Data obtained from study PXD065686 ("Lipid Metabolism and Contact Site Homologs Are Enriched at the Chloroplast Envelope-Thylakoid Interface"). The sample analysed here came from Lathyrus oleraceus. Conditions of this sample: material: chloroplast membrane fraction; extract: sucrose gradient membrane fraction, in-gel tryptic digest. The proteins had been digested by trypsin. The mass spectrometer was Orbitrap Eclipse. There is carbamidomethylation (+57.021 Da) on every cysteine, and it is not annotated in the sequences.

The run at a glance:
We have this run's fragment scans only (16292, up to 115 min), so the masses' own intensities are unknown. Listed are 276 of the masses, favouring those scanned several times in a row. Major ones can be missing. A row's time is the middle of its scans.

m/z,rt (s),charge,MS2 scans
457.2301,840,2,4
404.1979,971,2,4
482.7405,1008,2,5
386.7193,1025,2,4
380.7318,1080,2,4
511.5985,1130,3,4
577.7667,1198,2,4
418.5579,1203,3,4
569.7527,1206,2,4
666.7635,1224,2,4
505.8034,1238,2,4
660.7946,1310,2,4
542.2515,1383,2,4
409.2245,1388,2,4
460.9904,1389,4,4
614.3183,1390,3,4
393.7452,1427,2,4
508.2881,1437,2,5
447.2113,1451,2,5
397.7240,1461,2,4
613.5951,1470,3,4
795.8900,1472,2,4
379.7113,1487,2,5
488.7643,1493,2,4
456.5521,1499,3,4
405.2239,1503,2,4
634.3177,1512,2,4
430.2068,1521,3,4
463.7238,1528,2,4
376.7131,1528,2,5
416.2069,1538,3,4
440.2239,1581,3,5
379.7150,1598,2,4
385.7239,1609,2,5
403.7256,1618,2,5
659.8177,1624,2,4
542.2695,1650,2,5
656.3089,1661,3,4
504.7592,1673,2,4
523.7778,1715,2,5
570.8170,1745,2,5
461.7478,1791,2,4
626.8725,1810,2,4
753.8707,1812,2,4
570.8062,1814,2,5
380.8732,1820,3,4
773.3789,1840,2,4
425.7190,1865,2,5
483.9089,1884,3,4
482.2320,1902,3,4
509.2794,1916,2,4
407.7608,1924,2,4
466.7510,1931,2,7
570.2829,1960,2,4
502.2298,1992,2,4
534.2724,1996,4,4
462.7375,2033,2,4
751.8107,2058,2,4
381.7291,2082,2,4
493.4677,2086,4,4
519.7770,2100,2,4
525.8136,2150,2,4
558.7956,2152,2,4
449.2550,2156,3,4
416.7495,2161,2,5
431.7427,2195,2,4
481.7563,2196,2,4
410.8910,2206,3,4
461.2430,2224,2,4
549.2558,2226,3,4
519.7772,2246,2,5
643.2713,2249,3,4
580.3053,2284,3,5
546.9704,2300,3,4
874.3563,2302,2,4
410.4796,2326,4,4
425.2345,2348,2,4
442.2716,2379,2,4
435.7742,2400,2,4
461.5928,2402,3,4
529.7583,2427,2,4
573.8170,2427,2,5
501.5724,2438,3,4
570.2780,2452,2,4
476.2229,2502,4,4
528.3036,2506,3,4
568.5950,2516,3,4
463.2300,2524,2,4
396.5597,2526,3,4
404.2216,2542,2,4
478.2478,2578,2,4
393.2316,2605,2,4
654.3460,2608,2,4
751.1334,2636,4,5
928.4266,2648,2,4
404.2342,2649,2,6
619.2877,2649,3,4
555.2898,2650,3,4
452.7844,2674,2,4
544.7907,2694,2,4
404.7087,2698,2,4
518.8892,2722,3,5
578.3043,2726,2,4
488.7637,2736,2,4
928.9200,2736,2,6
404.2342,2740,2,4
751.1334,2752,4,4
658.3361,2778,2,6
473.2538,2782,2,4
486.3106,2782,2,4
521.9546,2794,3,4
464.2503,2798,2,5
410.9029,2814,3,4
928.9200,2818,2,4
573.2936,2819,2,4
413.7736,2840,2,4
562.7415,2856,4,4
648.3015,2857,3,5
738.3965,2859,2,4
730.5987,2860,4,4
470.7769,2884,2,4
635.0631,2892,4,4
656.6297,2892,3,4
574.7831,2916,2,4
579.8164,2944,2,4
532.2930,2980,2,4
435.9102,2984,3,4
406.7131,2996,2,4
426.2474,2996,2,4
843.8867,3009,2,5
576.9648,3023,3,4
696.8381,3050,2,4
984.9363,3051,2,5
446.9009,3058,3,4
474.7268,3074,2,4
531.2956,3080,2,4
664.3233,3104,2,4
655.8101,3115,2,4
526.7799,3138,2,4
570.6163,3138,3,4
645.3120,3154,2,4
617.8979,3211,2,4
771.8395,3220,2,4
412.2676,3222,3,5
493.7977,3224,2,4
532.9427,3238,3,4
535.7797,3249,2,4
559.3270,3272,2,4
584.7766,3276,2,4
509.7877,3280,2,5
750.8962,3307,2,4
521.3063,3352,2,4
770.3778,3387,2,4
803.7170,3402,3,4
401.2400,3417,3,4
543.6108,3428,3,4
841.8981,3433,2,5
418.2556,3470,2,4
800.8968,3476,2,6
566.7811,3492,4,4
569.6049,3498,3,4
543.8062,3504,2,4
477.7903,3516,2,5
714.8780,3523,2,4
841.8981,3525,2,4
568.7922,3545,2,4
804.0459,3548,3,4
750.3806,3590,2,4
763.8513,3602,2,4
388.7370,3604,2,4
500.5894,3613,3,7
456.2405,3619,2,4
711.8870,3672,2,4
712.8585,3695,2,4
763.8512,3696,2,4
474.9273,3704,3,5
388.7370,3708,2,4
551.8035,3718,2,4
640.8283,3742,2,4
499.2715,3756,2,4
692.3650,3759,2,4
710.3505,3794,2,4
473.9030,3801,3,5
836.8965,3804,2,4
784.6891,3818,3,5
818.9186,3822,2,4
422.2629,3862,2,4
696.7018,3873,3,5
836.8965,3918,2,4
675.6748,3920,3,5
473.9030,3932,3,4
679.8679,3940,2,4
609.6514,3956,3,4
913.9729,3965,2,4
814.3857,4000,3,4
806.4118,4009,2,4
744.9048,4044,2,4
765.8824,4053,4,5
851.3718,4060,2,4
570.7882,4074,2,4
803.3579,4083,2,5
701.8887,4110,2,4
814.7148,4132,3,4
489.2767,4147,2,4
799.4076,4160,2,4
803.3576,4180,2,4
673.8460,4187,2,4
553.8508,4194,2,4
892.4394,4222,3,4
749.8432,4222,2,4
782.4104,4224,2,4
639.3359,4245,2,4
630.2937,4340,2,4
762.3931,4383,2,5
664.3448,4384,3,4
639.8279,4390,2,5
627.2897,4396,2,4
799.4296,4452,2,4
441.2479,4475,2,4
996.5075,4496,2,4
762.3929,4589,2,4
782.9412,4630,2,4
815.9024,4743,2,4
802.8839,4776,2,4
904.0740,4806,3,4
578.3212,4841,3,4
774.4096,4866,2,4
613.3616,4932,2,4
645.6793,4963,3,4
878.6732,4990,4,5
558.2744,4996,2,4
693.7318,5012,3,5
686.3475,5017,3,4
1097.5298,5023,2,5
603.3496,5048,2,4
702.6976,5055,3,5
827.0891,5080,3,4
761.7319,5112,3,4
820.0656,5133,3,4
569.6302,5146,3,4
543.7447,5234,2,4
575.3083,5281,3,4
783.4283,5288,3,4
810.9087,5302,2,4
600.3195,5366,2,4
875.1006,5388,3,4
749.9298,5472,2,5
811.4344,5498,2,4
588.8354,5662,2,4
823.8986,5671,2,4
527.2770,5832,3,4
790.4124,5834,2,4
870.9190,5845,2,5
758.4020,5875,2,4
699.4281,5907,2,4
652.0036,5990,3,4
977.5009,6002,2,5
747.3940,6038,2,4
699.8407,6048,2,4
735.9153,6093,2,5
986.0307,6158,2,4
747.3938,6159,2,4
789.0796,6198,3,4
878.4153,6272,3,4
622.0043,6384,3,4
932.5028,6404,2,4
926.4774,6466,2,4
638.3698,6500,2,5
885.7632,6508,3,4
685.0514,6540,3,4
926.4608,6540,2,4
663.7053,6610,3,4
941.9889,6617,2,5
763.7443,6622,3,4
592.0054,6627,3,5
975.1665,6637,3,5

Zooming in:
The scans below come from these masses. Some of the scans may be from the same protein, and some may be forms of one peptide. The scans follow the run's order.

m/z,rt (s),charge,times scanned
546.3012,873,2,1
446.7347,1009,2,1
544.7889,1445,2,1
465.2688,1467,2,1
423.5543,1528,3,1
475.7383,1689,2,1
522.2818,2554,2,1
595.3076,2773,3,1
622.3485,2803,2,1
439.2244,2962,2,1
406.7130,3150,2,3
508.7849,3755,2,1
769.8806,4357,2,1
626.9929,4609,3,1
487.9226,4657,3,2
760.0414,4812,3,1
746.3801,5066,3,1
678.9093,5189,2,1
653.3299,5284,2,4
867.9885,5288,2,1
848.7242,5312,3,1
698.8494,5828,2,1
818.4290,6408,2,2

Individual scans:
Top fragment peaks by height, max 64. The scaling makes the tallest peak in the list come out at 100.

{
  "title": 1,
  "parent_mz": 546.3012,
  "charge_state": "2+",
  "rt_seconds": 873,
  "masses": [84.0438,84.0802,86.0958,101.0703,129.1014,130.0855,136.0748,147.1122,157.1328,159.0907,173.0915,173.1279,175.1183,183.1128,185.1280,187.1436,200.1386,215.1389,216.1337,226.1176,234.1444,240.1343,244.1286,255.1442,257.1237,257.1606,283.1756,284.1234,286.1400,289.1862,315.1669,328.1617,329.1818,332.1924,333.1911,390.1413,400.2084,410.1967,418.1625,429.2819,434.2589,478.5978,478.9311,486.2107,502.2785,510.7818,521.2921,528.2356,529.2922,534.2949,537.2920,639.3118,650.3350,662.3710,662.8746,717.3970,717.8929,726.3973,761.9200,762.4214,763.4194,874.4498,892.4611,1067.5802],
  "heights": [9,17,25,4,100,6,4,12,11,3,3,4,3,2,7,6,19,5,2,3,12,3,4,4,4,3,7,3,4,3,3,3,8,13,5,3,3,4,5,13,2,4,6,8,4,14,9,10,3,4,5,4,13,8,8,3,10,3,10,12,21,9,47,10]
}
Peak labels: 84.0438 imm(E-H2O); 84.0802 imm(K-NH3); 86.0958 imm(L/I); 129.1014 y(1)-H2O; 130.0855 y(1)-NH3; 147.1122 y(1); 183.1128 b(2)-NH3; 200.1386 b(2); 216.1337 y(2)-H2O; 234.1444 y(2); 329.1818 b(3); 434.2589 y(4); 510.7818 y(9)(2+); 521.2921 y(5); 537.2920 parent-H2O(2+); 650.3350 y(6); 763.4194 y(7); 874.4498 y(8)-H2O; 892.4611 y(8)
Matches:
1) AKELESSISK, 99%

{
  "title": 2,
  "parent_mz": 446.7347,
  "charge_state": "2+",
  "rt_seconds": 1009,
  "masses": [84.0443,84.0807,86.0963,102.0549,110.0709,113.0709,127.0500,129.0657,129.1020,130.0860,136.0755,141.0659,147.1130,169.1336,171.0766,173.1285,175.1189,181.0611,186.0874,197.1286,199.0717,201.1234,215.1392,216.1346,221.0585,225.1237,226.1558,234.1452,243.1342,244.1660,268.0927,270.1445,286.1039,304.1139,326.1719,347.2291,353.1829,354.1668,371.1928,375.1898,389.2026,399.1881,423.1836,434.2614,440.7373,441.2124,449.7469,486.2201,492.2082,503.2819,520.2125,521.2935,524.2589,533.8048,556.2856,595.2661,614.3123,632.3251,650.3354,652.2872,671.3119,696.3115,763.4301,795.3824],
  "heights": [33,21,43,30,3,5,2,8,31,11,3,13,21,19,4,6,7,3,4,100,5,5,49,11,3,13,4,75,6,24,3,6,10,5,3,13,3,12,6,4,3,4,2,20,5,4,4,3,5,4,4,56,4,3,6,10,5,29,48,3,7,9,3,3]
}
Against scan 1, the neutral mass is about 199.13 Da lighter. Recurring here: that scan's y(1), y(2), y(4), y(5) and y(6).
Peak labels: 84.0443 imm(E-H2O); 84.0807 imm(K-NH3); 86.0963 imm(L/I); 102.0549 a(1); 129.1020 y(1)-H2O; 130.0860 y(1)-NH3; 147.1130 y(1); 173.1285 internal-SI-CO; 201.1234 internal-SI; 215.1392 a(2); 216.1346 y(2)-H2O; 225.1237 b(2)-H2O; 234.1452 y(2); 243.1342 b(2); 286.1039 internal-ESS-H2O; 304.1139 internal-ESS; 347.2291 y(3); 354.1668 b(3)-H2O; 375.1898 internal-SSIS; 434.2614 y(4); 503.2819 y(5)-H2O; 521.2935 y(5); 632.3251 y(6)-H2O; 650.3354 y(6)
Matches:
1) ELESSISK, 99%

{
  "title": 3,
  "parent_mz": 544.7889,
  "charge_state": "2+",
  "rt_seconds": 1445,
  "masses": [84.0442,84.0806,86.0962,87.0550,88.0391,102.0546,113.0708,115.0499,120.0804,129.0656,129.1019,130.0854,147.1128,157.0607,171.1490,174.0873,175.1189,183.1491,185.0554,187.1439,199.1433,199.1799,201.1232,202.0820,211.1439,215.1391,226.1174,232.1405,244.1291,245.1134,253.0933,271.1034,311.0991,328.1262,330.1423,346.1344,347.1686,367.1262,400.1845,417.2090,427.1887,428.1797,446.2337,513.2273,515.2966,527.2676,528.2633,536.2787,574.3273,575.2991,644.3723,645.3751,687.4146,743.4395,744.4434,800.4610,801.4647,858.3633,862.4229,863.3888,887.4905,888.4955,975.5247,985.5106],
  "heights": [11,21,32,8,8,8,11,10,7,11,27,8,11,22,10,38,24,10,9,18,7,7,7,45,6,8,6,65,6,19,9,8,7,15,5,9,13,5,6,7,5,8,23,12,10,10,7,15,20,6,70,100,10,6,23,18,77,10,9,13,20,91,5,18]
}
Peak labels: 87.0550 a(1); 88.0391 imm(D); 174.0873 a(2); 175.1189 y(1); 185.0554 b(2)-NH3; 202.0820 b(2); 226.1174 internal-SGV-H2O; 232.1405 y(2); 244.1291 internal-SGV; 271.1034 b(3)-H2O; 328.1262 b(4)-H2O; 330.1423 y(3)-NH3; 346.1344 b(4); 347.1686 y(3); 427.1887 b(5)-H2O; 428.1797 b(5)-NH3; 446.2337 y(4); 536.2787 parent-NH3(2+); 644.3723 y(6); 743.4395 y(7); 800.4610 y(8); 887.4905 y(9)
Matches:
1) NSSGVVVVDGR, 99%

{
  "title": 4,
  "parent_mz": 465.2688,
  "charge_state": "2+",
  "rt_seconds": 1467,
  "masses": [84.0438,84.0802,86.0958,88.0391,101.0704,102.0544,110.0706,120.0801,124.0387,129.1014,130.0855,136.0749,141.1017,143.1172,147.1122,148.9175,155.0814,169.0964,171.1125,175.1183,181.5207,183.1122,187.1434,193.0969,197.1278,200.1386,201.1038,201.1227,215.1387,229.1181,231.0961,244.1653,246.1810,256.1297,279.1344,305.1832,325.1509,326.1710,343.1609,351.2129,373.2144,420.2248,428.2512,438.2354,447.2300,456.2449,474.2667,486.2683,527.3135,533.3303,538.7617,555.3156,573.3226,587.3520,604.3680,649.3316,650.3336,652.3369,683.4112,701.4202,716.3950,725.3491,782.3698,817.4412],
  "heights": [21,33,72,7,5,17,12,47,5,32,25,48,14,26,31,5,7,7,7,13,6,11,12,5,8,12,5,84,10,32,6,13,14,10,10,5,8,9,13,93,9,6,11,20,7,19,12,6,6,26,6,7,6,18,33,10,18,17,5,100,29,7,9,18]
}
Peak labels: 84.0438 imm(E-H2O); 84.0802 imm(K-NH3); 86.0958 imm(L/I); 102.0544 imm(E); 129.1014 y(1)-H2O; 130.0855 y(1)-NH3; 141.1017 internal-PA-CO; 147.1122 y(1); 169.0964 internal-PA; 201.1227 a(2); 215.1387 y(4)-NH3(2+); 229.1181 b(2); 246.1810 y(2); 256.1297 internal-PAS; 326.1710 b(3); 343.1609 internal-PASS; 351.2129 y(7)(2+); 456.2449 internal-PASSI; 533.3303 y(5); 555.3156 internal-PASSIV; 604.3680 y(6); 683.4112 y(7)-H2O; 701.4202 y(7)
Matches:
1) VEPASSIVK, 99%

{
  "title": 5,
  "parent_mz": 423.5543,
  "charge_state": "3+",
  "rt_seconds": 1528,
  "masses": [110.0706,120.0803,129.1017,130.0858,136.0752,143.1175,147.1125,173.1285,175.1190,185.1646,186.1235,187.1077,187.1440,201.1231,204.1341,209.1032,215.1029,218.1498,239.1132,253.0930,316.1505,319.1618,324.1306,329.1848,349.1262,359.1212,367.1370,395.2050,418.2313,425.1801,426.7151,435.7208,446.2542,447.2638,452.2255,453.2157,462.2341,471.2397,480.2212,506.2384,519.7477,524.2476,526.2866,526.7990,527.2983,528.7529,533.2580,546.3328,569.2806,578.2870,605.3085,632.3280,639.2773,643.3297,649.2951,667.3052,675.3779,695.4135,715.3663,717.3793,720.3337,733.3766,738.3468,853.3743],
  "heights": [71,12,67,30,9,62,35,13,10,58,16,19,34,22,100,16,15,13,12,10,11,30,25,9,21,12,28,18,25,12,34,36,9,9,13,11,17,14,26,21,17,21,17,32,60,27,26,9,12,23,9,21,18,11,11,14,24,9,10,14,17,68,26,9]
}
Peak labels: 110.0706 imm(H); 129.1017 y(1)-H2O; 130.0858 y(1)-NH3; 147.1125 y(1); 173.1285 internal-TV-CO; 185.1646 a(2); 186.1235 y(2)-H2O; 187.1077 y(2)-NH3; 201.1231 internal-TV; 204.1341 y(2); 209.1032 internal-AH; 215.1029 internal-VD; 239.1132 internal-HT; 316.1505 internal-TVD; 319.1618 y(3); 324.1306 internal-DAH; 418.2313 y(4); 425.1801 internal-DAHT; 426.7151 y(8)-H2O(2+); 435.7208 y(8)(2+); 462.2341 y(9)-H2O(2+); 471.2397 y(9)(2+); 519.7477 y(10)-H2O(2+); 528.7529 y(10)(2+); 533.2580 y(5); 569.2806 y(11)-H2O(2+); 578.2870 y(11)(2+); 632.3280 y(6); 715.3663 y(7)-H2O; 733.3766 y(7)
Matches:
1) IVDAHTVDVDGK, 99%

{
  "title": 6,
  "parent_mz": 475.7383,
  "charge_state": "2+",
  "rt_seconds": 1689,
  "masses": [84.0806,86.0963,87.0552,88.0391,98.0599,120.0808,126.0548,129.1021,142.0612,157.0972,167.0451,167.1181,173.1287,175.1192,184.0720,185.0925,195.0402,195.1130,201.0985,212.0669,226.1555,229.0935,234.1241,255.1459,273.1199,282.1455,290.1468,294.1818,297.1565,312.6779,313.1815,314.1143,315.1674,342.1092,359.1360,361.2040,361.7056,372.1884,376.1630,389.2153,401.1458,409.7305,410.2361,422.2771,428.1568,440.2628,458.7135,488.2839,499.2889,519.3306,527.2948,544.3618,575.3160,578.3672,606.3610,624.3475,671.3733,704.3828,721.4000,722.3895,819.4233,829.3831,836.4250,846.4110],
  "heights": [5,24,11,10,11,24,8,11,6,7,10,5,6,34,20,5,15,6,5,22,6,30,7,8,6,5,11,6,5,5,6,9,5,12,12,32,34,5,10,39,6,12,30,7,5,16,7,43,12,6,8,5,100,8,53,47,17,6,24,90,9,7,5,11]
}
Peak labels: 87.0552 a(1); 88.0391 imm(D); 120.0808 imm(F); 175.1192 y(1); 201.0985 a(2); 212.0669 b(2)-NH3; 229.0935 b(2); 273.1199 y(2)-NH3; 290.1468 y(2); 359.1360 b(3)-NH3; 372.1884 y(3)-NH3; 376.1630 b(3); 389.2153 y(3); 488.2839 y(4); 575.3160 y(5); 722.3895 y(6); 836.4250 y(7)
Matches:
1) NNFSVVDR, 99%
Probable co-eluting peptide: KPSPPVPPPSPAPR, charge 3, m/z 475.27; its peaks: 226.1555 b(2); 440.2628 y(4); 527.2948 y(5); 606.3610 b(6); 624.3475 y(6); 721.4000 y(7)

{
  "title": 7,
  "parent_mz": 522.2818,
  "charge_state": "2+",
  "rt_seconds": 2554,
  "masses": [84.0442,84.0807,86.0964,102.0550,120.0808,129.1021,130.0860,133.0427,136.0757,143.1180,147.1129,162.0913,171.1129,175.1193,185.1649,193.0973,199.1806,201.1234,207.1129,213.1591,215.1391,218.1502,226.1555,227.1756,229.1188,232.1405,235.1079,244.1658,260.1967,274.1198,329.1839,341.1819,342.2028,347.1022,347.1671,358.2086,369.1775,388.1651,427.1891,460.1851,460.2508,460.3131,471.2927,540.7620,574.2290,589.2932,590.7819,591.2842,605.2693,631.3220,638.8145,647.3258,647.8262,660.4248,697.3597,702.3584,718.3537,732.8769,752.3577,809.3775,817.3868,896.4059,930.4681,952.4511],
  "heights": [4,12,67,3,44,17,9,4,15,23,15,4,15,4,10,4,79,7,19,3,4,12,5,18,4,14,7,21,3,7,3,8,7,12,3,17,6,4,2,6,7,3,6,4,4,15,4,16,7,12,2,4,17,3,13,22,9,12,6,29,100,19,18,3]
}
Peak labels: 84.0807 imm(K-NH3); 86.0964 imm(L/I); 129.1021 y(1)-H2O; 130.0860 y(1)-NH3; 133.0427 imm(C(cam)); 147.1129 y(1); 199.1806 a(2); 201.1234 internal-LD-CO; 226.1555 y(2)-H2O; 227.1756 b(2); 229.1188 internal-LD; 244.1658 y(2); 274.1198 internal-CI; 341.1819 y(3)-NH3; 342.2028 b(3); 347.1022 internal-DAC; 358.2086 y(3); 388.1651 internal-CIN; 460.1851 internal-LDAC; 471.2927 y(4); 631.3220 y(5); 702.3584 y(6); 817.3868 y(7); 930.4681 y(8)
Matches:
1) LLDACINPK, 99%

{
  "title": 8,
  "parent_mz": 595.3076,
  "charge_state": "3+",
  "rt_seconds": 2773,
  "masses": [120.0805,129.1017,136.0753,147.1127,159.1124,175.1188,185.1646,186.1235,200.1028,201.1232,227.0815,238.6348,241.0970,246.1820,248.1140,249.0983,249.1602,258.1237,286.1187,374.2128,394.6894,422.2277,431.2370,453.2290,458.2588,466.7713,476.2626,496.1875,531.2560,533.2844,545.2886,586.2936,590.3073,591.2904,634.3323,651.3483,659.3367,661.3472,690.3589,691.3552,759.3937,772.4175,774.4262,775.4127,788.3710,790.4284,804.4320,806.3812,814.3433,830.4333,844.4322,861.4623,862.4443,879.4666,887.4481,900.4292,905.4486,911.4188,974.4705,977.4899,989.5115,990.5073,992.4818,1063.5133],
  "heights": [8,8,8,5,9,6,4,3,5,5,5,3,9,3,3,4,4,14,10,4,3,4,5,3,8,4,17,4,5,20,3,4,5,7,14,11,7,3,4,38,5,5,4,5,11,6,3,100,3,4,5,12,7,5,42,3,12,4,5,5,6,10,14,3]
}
Peak labels: 120.0805 imm(F); 175.1188 y(1); 238.6348 y(4)(2+); 248.1140 b(2)-H2O; 249.0983 b(2)-NH3; 394.6894 y(8)-H2O(2+); 431.2370 b(8)-H2O(2+); 453.2290 y(9)(2+); 476.2626 y(4); 533.2844 y(5); 590.3073 b(5)-H2O; 591.2904 b(5)-NH3; 634.3323 y(6); 691.3552 y(7); 774.4262 b(7)-H2O; 775.4127 b(7)-NH3; 788.3710 y(8)-H2O; 806.3812 y(8); 861.4623 b(8)-H2O; 862.4443 b(8)-NH3; 879.4666 b(8); 905.4486 y(9); 974.4705 y(10)-H2O; 992.4818 y(10); 1063.5133 y(11)
Matches:
1) QHKVDIASVN[+0.9840]GTGPFGR, 99%

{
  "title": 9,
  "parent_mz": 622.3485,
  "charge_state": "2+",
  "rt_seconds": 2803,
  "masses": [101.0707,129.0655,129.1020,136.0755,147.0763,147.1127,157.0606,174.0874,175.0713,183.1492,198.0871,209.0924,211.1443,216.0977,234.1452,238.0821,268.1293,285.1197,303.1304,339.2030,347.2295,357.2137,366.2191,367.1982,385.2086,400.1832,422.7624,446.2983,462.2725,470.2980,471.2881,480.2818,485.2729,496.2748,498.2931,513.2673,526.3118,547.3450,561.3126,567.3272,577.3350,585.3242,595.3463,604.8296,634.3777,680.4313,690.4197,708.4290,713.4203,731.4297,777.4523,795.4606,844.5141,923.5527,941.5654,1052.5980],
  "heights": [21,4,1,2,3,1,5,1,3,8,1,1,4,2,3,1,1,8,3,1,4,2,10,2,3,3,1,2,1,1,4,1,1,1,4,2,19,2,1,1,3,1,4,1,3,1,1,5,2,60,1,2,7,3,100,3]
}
Peak labels: 101.0707 imm(Q); 129.1020 y(1)-H2O; 147.0763 a(2); 147.1127 y(1); 157.0606 b(2)-H2O; 175.0713 b(2); 183.1492 internal-PL-CO; 198.0871 internal-SQ-H2O; 211.1443 internal-PL; 216.0977 internal-SQ; 234.1452 y(2); 285.1197 b(3)-H2O; 303.1304 b(3); 339.2030 internal-QPL; 347.2295 y(3); 357.2137 y(7)-H2O(2+); 366.2191 y(7)(2+); 385.2086 internal-PSTV; 400.1832 b(4); 422.7624 y(8)(2+); 446.2983 y(4); 471.2881 y(9)(2+); 485.2729 a(5); 496.2748 internal-PLPST; 498.2931 internal-PSTVL; 513.2673 b(5); 526.3118 y(10)-H2O(2+); 547.3450 y(5); 585.3242 internal-PSTVLS; 595.3463 internal-PLPSTV; 634.3777 y(6); 713.4203 y(7)-H2O; 731.4297 y(7); 844.5141 y(8); 923.5527 y(9)-H2O; 941.5654 y(9); 1052.5980 y(10)-NH3
Matches:
1) SSQPLPSTVLSK, 99%

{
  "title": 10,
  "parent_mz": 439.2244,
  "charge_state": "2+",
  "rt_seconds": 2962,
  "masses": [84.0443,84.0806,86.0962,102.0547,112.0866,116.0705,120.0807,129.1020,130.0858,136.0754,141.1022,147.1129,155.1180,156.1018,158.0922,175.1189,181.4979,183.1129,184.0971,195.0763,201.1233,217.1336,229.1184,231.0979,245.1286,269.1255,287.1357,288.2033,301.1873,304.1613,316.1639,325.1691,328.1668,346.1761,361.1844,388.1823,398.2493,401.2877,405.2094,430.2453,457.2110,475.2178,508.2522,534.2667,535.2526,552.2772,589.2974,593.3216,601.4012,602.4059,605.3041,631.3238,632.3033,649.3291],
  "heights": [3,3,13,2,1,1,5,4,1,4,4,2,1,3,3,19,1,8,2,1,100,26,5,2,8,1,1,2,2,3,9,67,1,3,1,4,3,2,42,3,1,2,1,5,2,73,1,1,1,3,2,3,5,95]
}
Peak labels: 84.0443 imm(E-H2O); 86.0962 imm(L/I); 102.0547 imm(E); 112.0866 imm(R-NH3); 120.0807 imm(F); 158.0922 y(1)-NH3; 175.1189 y(1); 201.1233 a(2); 217.1336 internal-PF-CO; 229.1184 b(2); 231.0979 internal-TE; 245.1286 internal-PF; 287.1357 y(2)-NH3; 304.1613 y(2); 316.1639 y(5)-H2O(2+); 325.1691 y(5)(2+); 328.1668 internal-PFT-H2O; 346.1761 internal-PFT; 388.1823 y(3)-NH3; 405.2094 y(3); 475.2178 internal-PFTE; 534.2667 y(4)-H2O; 535.2526 y(4)-NH3; 552.2772 y(4); 631.3238 y(5)-H2O; 632.3033 y(5)-NH3; 649.3291 y(5)
Matches:
1) DLPFTER, 99%

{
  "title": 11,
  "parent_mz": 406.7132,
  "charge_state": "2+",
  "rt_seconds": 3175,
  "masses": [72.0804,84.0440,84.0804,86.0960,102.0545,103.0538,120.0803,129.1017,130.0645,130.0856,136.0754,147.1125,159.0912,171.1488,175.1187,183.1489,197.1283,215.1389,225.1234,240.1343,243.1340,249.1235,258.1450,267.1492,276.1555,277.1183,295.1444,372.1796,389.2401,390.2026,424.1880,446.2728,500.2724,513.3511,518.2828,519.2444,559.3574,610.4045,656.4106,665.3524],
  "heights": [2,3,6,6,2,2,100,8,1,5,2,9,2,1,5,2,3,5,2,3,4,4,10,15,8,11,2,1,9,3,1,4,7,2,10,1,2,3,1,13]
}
Peak labels: none
Matches: no confident match

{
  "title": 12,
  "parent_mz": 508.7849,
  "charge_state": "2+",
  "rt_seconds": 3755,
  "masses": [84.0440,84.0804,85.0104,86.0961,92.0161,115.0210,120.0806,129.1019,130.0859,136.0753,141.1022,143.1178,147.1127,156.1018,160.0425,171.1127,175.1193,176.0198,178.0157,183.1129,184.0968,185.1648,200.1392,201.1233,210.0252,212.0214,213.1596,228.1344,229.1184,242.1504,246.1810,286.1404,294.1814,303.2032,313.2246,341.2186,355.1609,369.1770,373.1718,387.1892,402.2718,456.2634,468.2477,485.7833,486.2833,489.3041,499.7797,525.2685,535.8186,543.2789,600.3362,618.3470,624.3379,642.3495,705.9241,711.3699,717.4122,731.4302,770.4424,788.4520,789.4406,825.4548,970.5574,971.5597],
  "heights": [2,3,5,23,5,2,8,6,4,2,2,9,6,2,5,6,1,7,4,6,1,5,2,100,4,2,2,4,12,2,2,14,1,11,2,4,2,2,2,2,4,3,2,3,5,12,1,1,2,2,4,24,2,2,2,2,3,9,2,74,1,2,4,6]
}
Peak labels: 84.0440 imm(E-H2O); 84.0804 imm(K-NH3); 86.0961 imm(L/I); 129.1019 y(1)-H2O; 130.0859 y(1)-NH3; 143.1178 internal-LG-CO; 147.1127 y(1); 171.1127 internal-LG; 201.1233 a(2); 229.1184 b(2); 246.1810 y(2); 286.1404 b(3); 303.2032 y(3); 373.1718 internal-ESVG; 387.1892 internal-GLES; 402.2718 y(4); 489.3041 y(5); 499.7797 parent-H2O(2+); 600.3362 y(6)-H2O; 618.3470 y(6); 731.4302 y(7); 770.4424 y(8)-H2O; 788.4520 y(8)
Matches:
1) DLGLESVGVK, 99%

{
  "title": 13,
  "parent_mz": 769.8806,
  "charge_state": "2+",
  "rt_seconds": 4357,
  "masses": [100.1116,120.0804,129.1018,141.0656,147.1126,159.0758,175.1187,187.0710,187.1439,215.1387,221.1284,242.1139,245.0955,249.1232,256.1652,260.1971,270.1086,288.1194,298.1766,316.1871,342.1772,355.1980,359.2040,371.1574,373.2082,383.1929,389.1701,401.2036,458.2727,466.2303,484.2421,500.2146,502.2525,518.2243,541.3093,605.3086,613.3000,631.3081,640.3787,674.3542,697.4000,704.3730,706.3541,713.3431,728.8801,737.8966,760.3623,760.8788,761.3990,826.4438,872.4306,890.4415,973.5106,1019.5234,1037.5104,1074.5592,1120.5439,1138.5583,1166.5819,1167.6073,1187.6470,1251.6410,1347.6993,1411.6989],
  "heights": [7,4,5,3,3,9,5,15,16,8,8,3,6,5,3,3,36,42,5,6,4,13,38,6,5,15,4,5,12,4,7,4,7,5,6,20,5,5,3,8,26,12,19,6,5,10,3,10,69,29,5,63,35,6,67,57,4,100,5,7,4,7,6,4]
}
Peak labels: 120.0804 imm(F); 159.0758 a(2); 175.1187 y(1); 187.0710 b(2); 187.1439 internal-TI-CO; 215.1387 internal-TI; 221.1284 internal-TF-CO; 249.1232 internal-TF; 270.1086 b(3)-H2O; 288.1194 b(3); 298.1766 internal-TIT-H2O; 316.1871 internal-TIT; 342.1772 y(3)-NH3; 359.2040 y(3); 373.2082 a(4); 383.1929 b(4)-H2O; 401.2036 b(4); 458.2727 y(4); 484.2421 b(5)-H2O; 502.2525 b(5); 541.3093 y(5)-CH4SO; 605.3086 y(5); 631.3081 b(6)-H2O; 640.3787 y(6)-CH4SO; 697.4000 y(7)-CH4SO; 704.3730 y(6); 760.8788 parent-H2O(2+); 761.3990 y(7); 826.4438 y(8)-CH4SO; 872.4306 y(8)-H2O; 890.4415 y(8); 973.5106 y(9)-CH4SO; 1037.5104 y(9); 1074.5592 y(10)-CH4SO; 1120.5439 y(10)-H2O; 1138.5583 y(10); 1187.6470 y(11)-CH4SO; 1251.6410 y(11)
Matches:
1) GETITFEGVM[+15.9949]VPSR, 99%

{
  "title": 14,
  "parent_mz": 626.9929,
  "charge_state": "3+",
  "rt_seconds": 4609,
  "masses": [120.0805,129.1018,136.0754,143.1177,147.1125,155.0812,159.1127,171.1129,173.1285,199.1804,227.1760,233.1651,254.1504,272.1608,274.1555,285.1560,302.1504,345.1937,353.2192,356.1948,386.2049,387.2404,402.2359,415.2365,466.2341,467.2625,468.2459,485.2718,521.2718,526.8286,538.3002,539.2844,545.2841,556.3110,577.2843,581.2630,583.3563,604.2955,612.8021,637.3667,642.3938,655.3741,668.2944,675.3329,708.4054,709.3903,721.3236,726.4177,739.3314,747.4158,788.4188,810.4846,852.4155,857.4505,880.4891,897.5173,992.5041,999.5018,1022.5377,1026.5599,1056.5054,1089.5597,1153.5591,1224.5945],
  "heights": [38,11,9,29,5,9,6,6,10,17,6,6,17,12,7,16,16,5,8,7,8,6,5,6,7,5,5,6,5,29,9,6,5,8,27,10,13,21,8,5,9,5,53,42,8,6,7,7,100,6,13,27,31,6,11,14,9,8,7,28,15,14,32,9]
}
Peak labels: 120.0805 imm(F); 129.1018 y(1)-H2O; 143.1177 a(2); 147.1125 y(1); 155.0812 internal-PG; 171.1129 b(2); 254.1504 b(3)-H2O; 272.1608 b(3); 285.1560 internal-VNA; 302.1504 internal-PGF; 353.2192 b(4)-H2O; 356.1948 internal-NAVA; 386.2049 internal-TVNA; 402.2359 y(4)-CH4SO; 415.2365 internal-PGFI; 466.2341 y(4); 467.2625 b(5)-H2O; 468.2459 b(5)-NH3; 485.2718 b(5); 538.3002 b(6)-H2O; 539.2844 b(6)-NH3; 545.2841 y(11)-CH4SO(2+); 556.3110 b(6); 577.2843 y(11)(2+); 581.2630 y(5); 604.2955 y(6)-CH4SO; 612.8021 y(12)(2+); 637.3667 b(7)-H2O; 655.3741 b(7); 668.2944 y(6); 675.3329 y(7)-CH4SO; 708.4054 b(8)-H2O; 709.3903 b(8)-NH3; 721.3236 y(7)-H2O; 726.4177 b(8); 739.3314 y(7); 788.4188 y(8)-CH4SO; 852.4155 y(8); 880.4891 b(10); 992.5041 y(10)-CH4SO; 1056.5054 y(10); 1089.5597 y(11)-CH4SO; 1153.5591 y(11); 1224.5945 y(12)
Matches:
1) GITVNAVAPGFIASDM[+15.9949]TAK, 99%

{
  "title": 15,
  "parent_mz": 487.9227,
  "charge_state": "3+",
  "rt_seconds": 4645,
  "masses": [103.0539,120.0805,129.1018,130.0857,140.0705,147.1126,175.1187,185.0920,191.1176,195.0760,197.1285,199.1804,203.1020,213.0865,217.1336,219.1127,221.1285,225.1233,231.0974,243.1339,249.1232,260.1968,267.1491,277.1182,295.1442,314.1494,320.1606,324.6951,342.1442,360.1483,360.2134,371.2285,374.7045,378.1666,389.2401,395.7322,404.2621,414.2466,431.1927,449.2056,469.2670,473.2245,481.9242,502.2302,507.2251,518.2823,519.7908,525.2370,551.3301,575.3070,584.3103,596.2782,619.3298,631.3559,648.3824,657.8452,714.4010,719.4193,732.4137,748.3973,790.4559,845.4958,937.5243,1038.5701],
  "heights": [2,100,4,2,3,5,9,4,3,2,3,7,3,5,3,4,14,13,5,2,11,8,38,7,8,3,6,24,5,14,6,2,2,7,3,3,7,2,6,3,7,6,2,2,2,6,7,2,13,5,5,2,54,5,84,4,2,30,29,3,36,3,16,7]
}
Peak labels: 120.0805 imm(F); 175.1187 y(1); 191.1176 internal-FA-CO; 203.1020 internal-ET-CO; 213.0865 internal-ET-H2O; 219.1127 internal-FA; 221.1285 internal-TF-CO; 231.0974 internal-ET; 249.1232 internal-TF; 267.1491 a(2); 277.1182 internal-FE; 295.1442 b(2); 320.1606 internal-TFA; 324.6951 y(5)(2+); 360.2134 y(6)(2+); 378.1666 internal-FET; 395.7322 y(7)(2+); 404.2621 y(3); 449.2056 internal-ETFA; 469.2670 y(8)(2+); 507.2251 b(4)-H2O; 519.7908 y(9)(2+); 525.2370 b(4); 551.3301 y(4); 575.3070 y(10)-H2O(2+); 584.3103 y(10)(2+); 631.3559 y(5)-NH3; 648.3824 y(5); 657.8452 y(11)(2+); 719.4193 y(6); 790.4559 y(7); 937.5243 y(8); 1038.5701 y(9)
Matches:
1) FFETFAAPFTKR, 99%

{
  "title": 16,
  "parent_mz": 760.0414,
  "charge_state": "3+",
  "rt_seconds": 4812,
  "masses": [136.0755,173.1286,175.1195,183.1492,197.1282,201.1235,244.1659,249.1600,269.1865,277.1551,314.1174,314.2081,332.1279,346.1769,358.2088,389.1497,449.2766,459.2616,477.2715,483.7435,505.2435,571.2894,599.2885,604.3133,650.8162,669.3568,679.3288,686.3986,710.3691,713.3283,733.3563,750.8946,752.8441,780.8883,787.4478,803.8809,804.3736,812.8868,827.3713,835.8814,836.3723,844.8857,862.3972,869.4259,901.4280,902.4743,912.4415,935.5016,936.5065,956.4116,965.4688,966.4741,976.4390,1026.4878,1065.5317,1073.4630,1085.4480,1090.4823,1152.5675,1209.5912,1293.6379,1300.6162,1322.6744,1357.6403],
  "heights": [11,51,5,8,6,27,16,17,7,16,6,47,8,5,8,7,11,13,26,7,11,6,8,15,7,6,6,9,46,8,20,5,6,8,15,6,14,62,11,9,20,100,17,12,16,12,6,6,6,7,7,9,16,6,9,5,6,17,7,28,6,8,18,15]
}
Peak labels: 136.0755 imm(Y); 173.1286 a(2); 201.1235 b(2); 244.1659 y(2); 249.1600 internal-LY-CO; 277.1551 internal-LY; 314.1174 internal-PSM[+15.9949]-H2O; 314.2081 b(3); 332.1279 internal-PSM[+15.9949]; 358.2088 y(3); 389.1497 internal-PSM[+15.9949]G; 449.2766 a(4); 459.2616 b(4)-H2O; 477.2715 b(4); 505.2435 y(4); 599.2885 internal-PSM[+15.9949]GPL; 604.3133 y(5); 650.8162 y(11)(2+); 669.3568 y(6)-CH4SO; 679.3288 y(12)(2+); 733.3563 y(6); 752.8441 y(13)(2+); 812.8868 y(15)-CH4SO(2+); 835.8814 y(15)-H2O(2+); 836.3723 y(15)-NH3(2+); 844.8857 y(15)(2+); 862.3972 y(7); 869.4259 y(16)-CH4SO(2+); 901.4280 y(16)(2+); 912.4415 y(8)-CH4SO; 976.4390 y(8); 1026.4878 y(9)-CH4SO; 1073.4630 y(9)-NH3; 1090.4823 y(9); 1293.6379 y(12)-CH4SO; 1300.6162 y(11); 1357.6403 y(12)
Matches:
1) SILYIPSM[+15.9949]GPLNNEEVM[+15.9949]NPK, 99%

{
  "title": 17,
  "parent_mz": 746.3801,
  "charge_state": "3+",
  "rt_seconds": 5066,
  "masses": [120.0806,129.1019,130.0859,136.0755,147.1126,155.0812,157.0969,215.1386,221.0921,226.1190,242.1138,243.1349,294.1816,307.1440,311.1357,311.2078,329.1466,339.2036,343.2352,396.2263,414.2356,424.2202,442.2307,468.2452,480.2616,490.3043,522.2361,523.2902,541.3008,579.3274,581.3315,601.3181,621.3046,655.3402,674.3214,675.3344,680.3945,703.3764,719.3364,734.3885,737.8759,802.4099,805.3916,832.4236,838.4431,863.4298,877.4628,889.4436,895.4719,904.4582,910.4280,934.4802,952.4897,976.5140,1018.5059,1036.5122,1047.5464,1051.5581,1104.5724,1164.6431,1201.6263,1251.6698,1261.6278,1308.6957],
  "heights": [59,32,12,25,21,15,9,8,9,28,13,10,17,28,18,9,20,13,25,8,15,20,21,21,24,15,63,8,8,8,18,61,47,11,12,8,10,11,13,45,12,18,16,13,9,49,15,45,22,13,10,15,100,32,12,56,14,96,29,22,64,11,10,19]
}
Peak labels: 120.0806 imm(F); 129.1019 y(1)-H2O; 130.0859 y(1)-NH3; 136.0755 imm(Y); 147.1126 y(1); 155.0812 internal-PG; 215.1386 internal-LE-CO; 226.1190 internal-PGA; 243.1349 internal-LE; 307.1440 y(2); 339.2036 internal-PGAL; 468.2452 internal-PGALE; 522.2361 y(4); 581.3315 internal-PGALEL; 601.3181 y(11)(2+); 621.3046 y(5); 719.3364 b(7); 734.3885 y(6); 832.4236 b(8); 863.4298 y(7); 889.4436 b(9); 976.5140 y(8); 1018.5059 b(10)-H2O; 1036.5122 b(10); 1047.5464 y(9); 1104.5724 y(10); 1201.6263 y(11); 1261.6278 b(13)
Matches:
1) YAKPDSGIGFPGALELVSQCK, 99%

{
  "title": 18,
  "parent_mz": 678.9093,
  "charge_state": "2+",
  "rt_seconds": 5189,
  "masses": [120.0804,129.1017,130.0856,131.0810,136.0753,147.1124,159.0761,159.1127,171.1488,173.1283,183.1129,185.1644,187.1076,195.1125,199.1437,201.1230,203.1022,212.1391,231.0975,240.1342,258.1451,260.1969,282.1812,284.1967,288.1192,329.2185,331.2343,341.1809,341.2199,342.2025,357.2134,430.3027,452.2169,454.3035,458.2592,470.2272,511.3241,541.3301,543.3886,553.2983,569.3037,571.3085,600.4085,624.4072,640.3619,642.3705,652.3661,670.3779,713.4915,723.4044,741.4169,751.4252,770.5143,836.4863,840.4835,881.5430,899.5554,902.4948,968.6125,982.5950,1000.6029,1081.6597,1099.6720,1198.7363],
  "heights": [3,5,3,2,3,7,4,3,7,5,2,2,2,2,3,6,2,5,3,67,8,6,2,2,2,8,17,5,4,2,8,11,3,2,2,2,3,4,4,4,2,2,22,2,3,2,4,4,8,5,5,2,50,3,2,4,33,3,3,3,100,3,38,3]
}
Peak labels: 129.1017 y(1)-H2O; 130.0856 y(1)-NH3; 131.0810 a(2); 147.1124 y(1); 159.0761 b(2); 159.1127 internal-SV-CO; 171.1488 internal-VV-CO; 173.1283 internal-VT-CO; 183.1129 internal-VT-H2O; 187.1076 internal-SV; 199.1437 internal-VV; 201.1230 internal-VT; 203.1022 internal-TE-CO; 231.0975 internal-TE; 240.1342 b(3)-H2O; 258.1451 b(3); 260.1969 y(2); 284.1967 internal-LGL; 288.1192 internal-TEG; 329.2185 a(4); 331.2343 y(3); 341.2199 internal-GLGL; 357.2134 b(4); 430.3027 y(4); 458.2592 b(5); 541.3301 y(11)-H2O(2+); 543.3886 y(5); 600.4085 y(6); 713.4915 y(7); 770.5143 y(8); 881.5430 y(9)-H2O; 899.5554 y(9); 982.5950 y(10)-H2O; 1000.6029 y(10); 1081.6597 y(11)-H2O; 1099.6720 y(11); 1198.7363 y(12)
Matches:
1) ASVVTEGLGLVALK, 99%

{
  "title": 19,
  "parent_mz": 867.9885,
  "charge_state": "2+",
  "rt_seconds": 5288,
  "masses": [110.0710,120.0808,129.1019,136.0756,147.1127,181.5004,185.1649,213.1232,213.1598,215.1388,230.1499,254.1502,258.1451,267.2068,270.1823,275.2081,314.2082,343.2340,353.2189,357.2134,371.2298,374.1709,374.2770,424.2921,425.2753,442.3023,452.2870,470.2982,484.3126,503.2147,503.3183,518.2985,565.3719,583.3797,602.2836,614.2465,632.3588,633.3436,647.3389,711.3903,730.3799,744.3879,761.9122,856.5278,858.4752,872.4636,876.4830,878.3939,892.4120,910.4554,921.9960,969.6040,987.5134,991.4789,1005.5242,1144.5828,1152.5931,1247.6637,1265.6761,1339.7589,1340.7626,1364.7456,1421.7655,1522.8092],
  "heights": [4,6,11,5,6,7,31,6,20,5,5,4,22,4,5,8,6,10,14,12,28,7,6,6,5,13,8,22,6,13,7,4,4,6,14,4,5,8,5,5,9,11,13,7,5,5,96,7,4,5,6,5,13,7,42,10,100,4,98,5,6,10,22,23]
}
Peak labels: 120.0808 imm(F); 129.1019 y(1)-H2O; 147.1127 y(1); 185.1649 a(2); 213.1598 b(2); 215.1388 internal-LT; 258.1451 internal-TGV; 270.1823 internal-GVL; 275.2081 y(2); 314.2082 b(3); 343.2340 a(4); 353.2189 b(4)-H2O; 357.2134 internal-EVK; 371.2298 b(4); 374.1709 internal-FEP; 374.2770 y(3); 442.3023 a(5); 452.2870 b(5)-H2O; 470.2982 b(5); 503.2147 internal-EPFE; 503.3183 y(4); 565.3719 b(6)-H2O; 583.3797 b(6); 602.2836 internal-PFEEV; 632.3588 y(5); 633.3436 y(10)(2+); 711.3903 y(12)(2+); 730.3799 internal-PFEEVK; 761.9122 y(13)(2+); 858.4752 y(7)-H2O; 876.4830 y(7); 987.5134 y(8)-H2O; 1005.5242 y(8); 1152.5931 y(9); 1247.6637 y(10)-H2O; 1265.6761 y(10); 1364.7456 y(11); 1421.7655 y(12); 1522.8092 y(13)
Matches:
1) VLTGVLFEPFEEVKK, 99%

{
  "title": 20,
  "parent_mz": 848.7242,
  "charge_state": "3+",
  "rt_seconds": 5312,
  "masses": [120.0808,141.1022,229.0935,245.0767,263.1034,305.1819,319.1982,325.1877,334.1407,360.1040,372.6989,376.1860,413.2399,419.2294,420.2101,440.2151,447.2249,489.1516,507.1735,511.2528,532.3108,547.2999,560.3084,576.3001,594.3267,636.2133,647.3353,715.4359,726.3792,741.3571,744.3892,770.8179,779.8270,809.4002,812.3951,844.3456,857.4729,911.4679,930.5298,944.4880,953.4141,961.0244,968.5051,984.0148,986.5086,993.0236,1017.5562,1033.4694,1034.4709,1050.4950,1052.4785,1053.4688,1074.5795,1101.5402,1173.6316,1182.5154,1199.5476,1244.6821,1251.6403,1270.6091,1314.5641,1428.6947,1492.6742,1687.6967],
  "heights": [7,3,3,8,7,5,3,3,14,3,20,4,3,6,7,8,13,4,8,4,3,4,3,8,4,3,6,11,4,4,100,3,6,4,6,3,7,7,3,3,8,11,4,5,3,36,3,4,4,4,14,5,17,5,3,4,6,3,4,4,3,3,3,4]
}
Peak labels: none
Matches: not identified
Part of the spectrum fits: FDAILPPGTGAIM[+15.9949]AVGSSQPTVVATK, charge 3, m/z 848.78; its peaks: 263.1034 b(2); 319.1982 y(3); 334.1407 b(3); 447.2249 b(4); 560.3084 b(5); 715.4359 y(7); 930.5298 y(9); 1017.5562 y(10); 1074.5795 y(11); 1244.6821 y(13)

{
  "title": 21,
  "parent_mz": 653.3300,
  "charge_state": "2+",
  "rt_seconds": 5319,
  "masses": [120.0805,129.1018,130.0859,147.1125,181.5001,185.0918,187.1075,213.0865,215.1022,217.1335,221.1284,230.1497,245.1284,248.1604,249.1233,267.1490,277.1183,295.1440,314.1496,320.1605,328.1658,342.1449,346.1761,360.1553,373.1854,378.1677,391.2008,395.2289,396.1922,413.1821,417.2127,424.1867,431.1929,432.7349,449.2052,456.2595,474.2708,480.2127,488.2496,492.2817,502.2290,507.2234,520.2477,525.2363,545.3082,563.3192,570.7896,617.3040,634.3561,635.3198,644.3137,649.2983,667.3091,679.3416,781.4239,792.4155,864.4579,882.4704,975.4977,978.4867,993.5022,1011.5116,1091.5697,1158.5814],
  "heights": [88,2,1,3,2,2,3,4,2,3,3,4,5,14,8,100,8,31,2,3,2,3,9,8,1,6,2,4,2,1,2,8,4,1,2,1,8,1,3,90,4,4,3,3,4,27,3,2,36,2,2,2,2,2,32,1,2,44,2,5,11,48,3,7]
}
Compared with scan 15, the neutral mass is about 156.10 Da lighter. Shared peaks include that scan's b(2) and b(4). Shifted by that mass: that scan's y(3) to 248.1604 (y(2) here), y(4) to 395.2289 (y(3) here), y(5) to 492.2817 (y(4) here), y(6) to 563.3192 (y(5) here), y(7) to 634.3561 (y(6) here).
Peak labels: 120.0805 imm(F); 129.1018 y(1)-H2O; 130.0859 y(1)-NH3; 147.1125 y(1); 217.1335 internal-PF-CO; 221.1284 internal-TF-CO; 230.1497 y(2)-H2O; 245.1284 internal-PF; 248.1604 y(2); 249.1233 internal-TF; 267.1490 a(2); 277.1183 internal-FE; 295.1440 b(2); 320.1605 internal-TFA; 328.1658 internal-PFT-H2O; 346.1761 internal-PFT; 360.1553 internal-FET-H2O; 378.1677 internal-FET; 391.2008 internal-TFAA; 395.2289 y(3); 396.1922 a(3); 417.2127 internal-APFT; 424.1867 b(3); 432.7349 y(8)-H2O(2+); 449.2052 internal-ETFA; 474.2708 y(4)-H2O; 492.2817 y(4); 507.2234 b(4)-H2O; 525.2363 b(4); 545.3082 y(5)-H2O; 563.3192 y(5); 570.7896 y(10)-H2O(2+); 634.3561 y(6); 781.4239 y(7); 864.4579 y(8)-H2O; 882.4704 y(8); 993.5022 y(9)-H2O; 1011.5116 y(9); 1158.5814 y(10)
Matches:
1) FFETFAAPFTK, 99%

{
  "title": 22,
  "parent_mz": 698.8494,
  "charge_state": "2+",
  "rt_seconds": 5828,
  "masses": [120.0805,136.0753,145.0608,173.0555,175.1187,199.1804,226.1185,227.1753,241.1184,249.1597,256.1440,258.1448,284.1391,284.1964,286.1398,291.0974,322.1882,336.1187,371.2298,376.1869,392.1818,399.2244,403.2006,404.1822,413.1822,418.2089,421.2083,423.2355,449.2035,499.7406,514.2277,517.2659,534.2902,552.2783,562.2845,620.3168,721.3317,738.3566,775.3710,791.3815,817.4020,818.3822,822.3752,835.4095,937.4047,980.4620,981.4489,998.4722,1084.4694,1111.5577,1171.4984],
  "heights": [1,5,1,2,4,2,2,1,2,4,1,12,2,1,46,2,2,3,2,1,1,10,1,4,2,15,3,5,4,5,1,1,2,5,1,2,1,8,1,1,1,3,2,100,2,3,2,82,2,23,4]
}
Peak labels: 120.0805 imm(F); 136.0753 imm(Y); 145.0608 a(2); 173.0555 b(2); 175.1187 y(1); 199.1804 internal-LI-CO; 227.1753 internal-LI; 256.1440 internal-PW-CO; 258.1448 a(3); 284.1391 internal-PW; 284.1964 internal-GLI; 286.1398 b(3); 322.1882 y(2); 371.2298 a(4); 399.2244 b(4); 413.1822 internal-PWE; 418.2089 y(6)(2+); 423.2355 y(3); 499.7406 y(7)(2+); 514.2277 internal-PWET; 534.2902 a(5); 552.2783 y(4); 562.2845 b(5); 721.3317 y(5)-NH3; 738.3566 y(5); 817.4020 y(6)-H2O; 818.3822 y(6)-NH3; 835.4095 y(6); 980.4620 y(7)-H2O; 981.4489 y(7)-NH3; 998.4722 y(7); 1111.5577 y(8)
Matches:
1) DGLIYPWETFR, 99%

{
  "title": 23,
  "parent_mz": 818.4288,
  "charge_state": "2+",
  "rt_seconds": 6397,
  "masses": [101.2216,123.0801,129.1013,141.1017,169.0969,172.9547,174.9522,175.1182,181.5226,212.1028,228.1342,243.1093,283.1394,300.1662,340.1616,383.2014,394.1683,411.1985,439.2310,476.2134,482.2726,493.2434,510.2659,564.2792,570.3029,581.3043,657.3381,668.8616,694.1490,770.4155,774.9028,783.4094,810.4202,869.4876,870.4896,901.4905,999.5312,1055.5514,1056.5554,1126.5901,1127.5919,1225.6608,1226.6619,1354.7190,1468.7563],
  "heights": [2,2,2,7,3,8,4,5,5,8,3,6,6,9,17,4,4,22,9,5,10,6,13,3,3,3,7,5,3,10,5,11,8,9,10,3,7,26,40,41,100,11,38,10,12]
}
Peak labels: 141.1017 a(2); 169.0969 b(2); 175.1182 y(1); 228.1342 internal-VAG; 283.1394 b(3); 340.1616 internal-PNQ; 383.2014 a(4); 394.1683 b(4)-NH3; 411.1985 b(4); 439.2310 internal-PNQV; 482.2726 a(5); 493.2434 b(5)-NH3; 510.2659 b(5); 564.2792 b(6)-NH3; 570.3029 y(4); 581.3043 b(6); 657.3381 y(5); 770.4155 y(6); 869.4876 y(7); 870.4896 y(7) isotope; 1055.5514 y(9); 1126.5901 y(10); 1225.6608 y(11)
Matches:
1) APNQVAGEVLSFFTR, 99%

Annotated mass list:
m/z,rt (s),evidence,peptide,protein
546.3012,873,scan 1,AKELESSISK,Clp R domain-containing protein (A0A9D4YIS2)
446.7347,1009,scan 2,ELESSISK,Clp R domain-containing protein (A0A9D4YIS2)
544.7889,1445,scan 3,NSSGVVVVDGR,Acyl-activating enzyme 16 (A0A9D4ZWQ7)
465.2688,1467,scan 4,VEPASSIVK,glutamate synthase (ferredoxin) (A0A9D4XTP6)
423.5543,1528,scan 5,IVDAHTVDVDGK,GR
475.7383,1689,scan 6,NNFSVVDR,Protein COFACTOR ASSEMBLY OF COMPLEX C SUBUNIT B ccb1 (A0A9D4Y0G2)
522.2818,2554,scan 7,LLDACINPK,coproporphyrinogen oxidase (A0A9D4Y9E5)
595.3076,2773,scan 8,QHKVDIASVN[+0.9840]GTGPFGR,Dihydrolipoamide acetyltransferase component of pyruvate dehydrogenase complex (A0A9D4WGX6)
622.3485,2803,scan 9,SSQPLPSTVLSK,Rieske domain-containing protein (A0A9D4VT61)
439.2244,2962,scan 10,DLPFTER,coproporphyrinogen oxidase (A0A9D4Y9E5)
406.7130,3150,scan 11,unknown,-
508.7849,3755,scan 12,DLGLESVGVK,GR
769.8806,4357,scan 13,GETITFEGVM[+15.9949]VPSR,Protein COFACTOR ASSEMBLY OF COMPLEX C SUBUNIT B ccb1 (A0A9D4Y0G2)
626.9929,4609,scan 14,GITVNAVAPGFIASDM[+15.9949]TAK,3-oxoacyl-[acyl-carrier-protein] reductase (A0A9D5AFT2)
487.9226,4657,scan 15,FFETFAAPFTKR,Photosystem I reaction center subunit VI (A0A9D4X5D8)
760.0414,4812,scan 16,SILYIPSM[+15.9949]GPLNNEEVM[+15.9949]NPK,Histidine kinase/HSP90-like ATPase domain-containing protein (A0A9D4YFN9)
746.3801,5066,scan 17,YAKPDSGIGFPGALELVSQCK,Protein SUPPRESSOR OF QUENCHING 1 (A0A9D4XT53)
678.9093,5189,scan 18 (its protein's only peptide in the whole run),ASVVTEGLGLVALK,RBCMT (rests on one peptide)
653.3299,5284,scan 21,FFETFAAPFTK,Photosystem I reaction center subunit VI (A0A9D4X5D8)
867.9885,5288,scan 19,VLTGVLFEPFEEVKK,a variant or close relative of Ferritin (A0A9D4Y7B2)
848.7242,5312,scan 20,unknown,-
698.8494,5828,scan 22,DGLIYPWETFR,Peroxygenase 4 (A0A9D4W514)
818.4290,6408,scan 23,APNQVAGEVLSFFTR,Protein COFACTOR ASSEMBLY OF COMPLEX C SUBUNIT B ccb1 (A0A9D4Y0G2)

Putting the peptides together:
- Scans 1 and 2: 2 peptides of Clp R domain-containing protein (KIW84_025271, A0A9D4YIS2). These scans cover residues 218-227 of its 233 residues.
- Scans 5 and 12: 2 peptides of Glutathione reductase, chloroplastic/mitochondrial (GR, P27456). These scans cover residues 196-207 and 348-357 of its 552 residues.
- Scans 6, 13 and 23: 3 peptides of Protein COFACTOR ASSEMBLY OF COMPLEX C SUBUNIT B ccb1 (KIW84_033119, A0A9D4Y0G2). These scans cover residues 118-154 of its 257 residues.
- Scans 7 and 10: 2 peptides of coproporphyrinogen oxidase (KIW84_020037, A0A9D4Y9E5). These scans cover residues 317-323 and 384-392 of its 395 residues.
- Scans 15 and 21: 2 peptides of Photosystem I reaction center subunit VI (KIW84_058208, A0A9D4X5D8). These scans cover residues 90-101 of its 146 residues.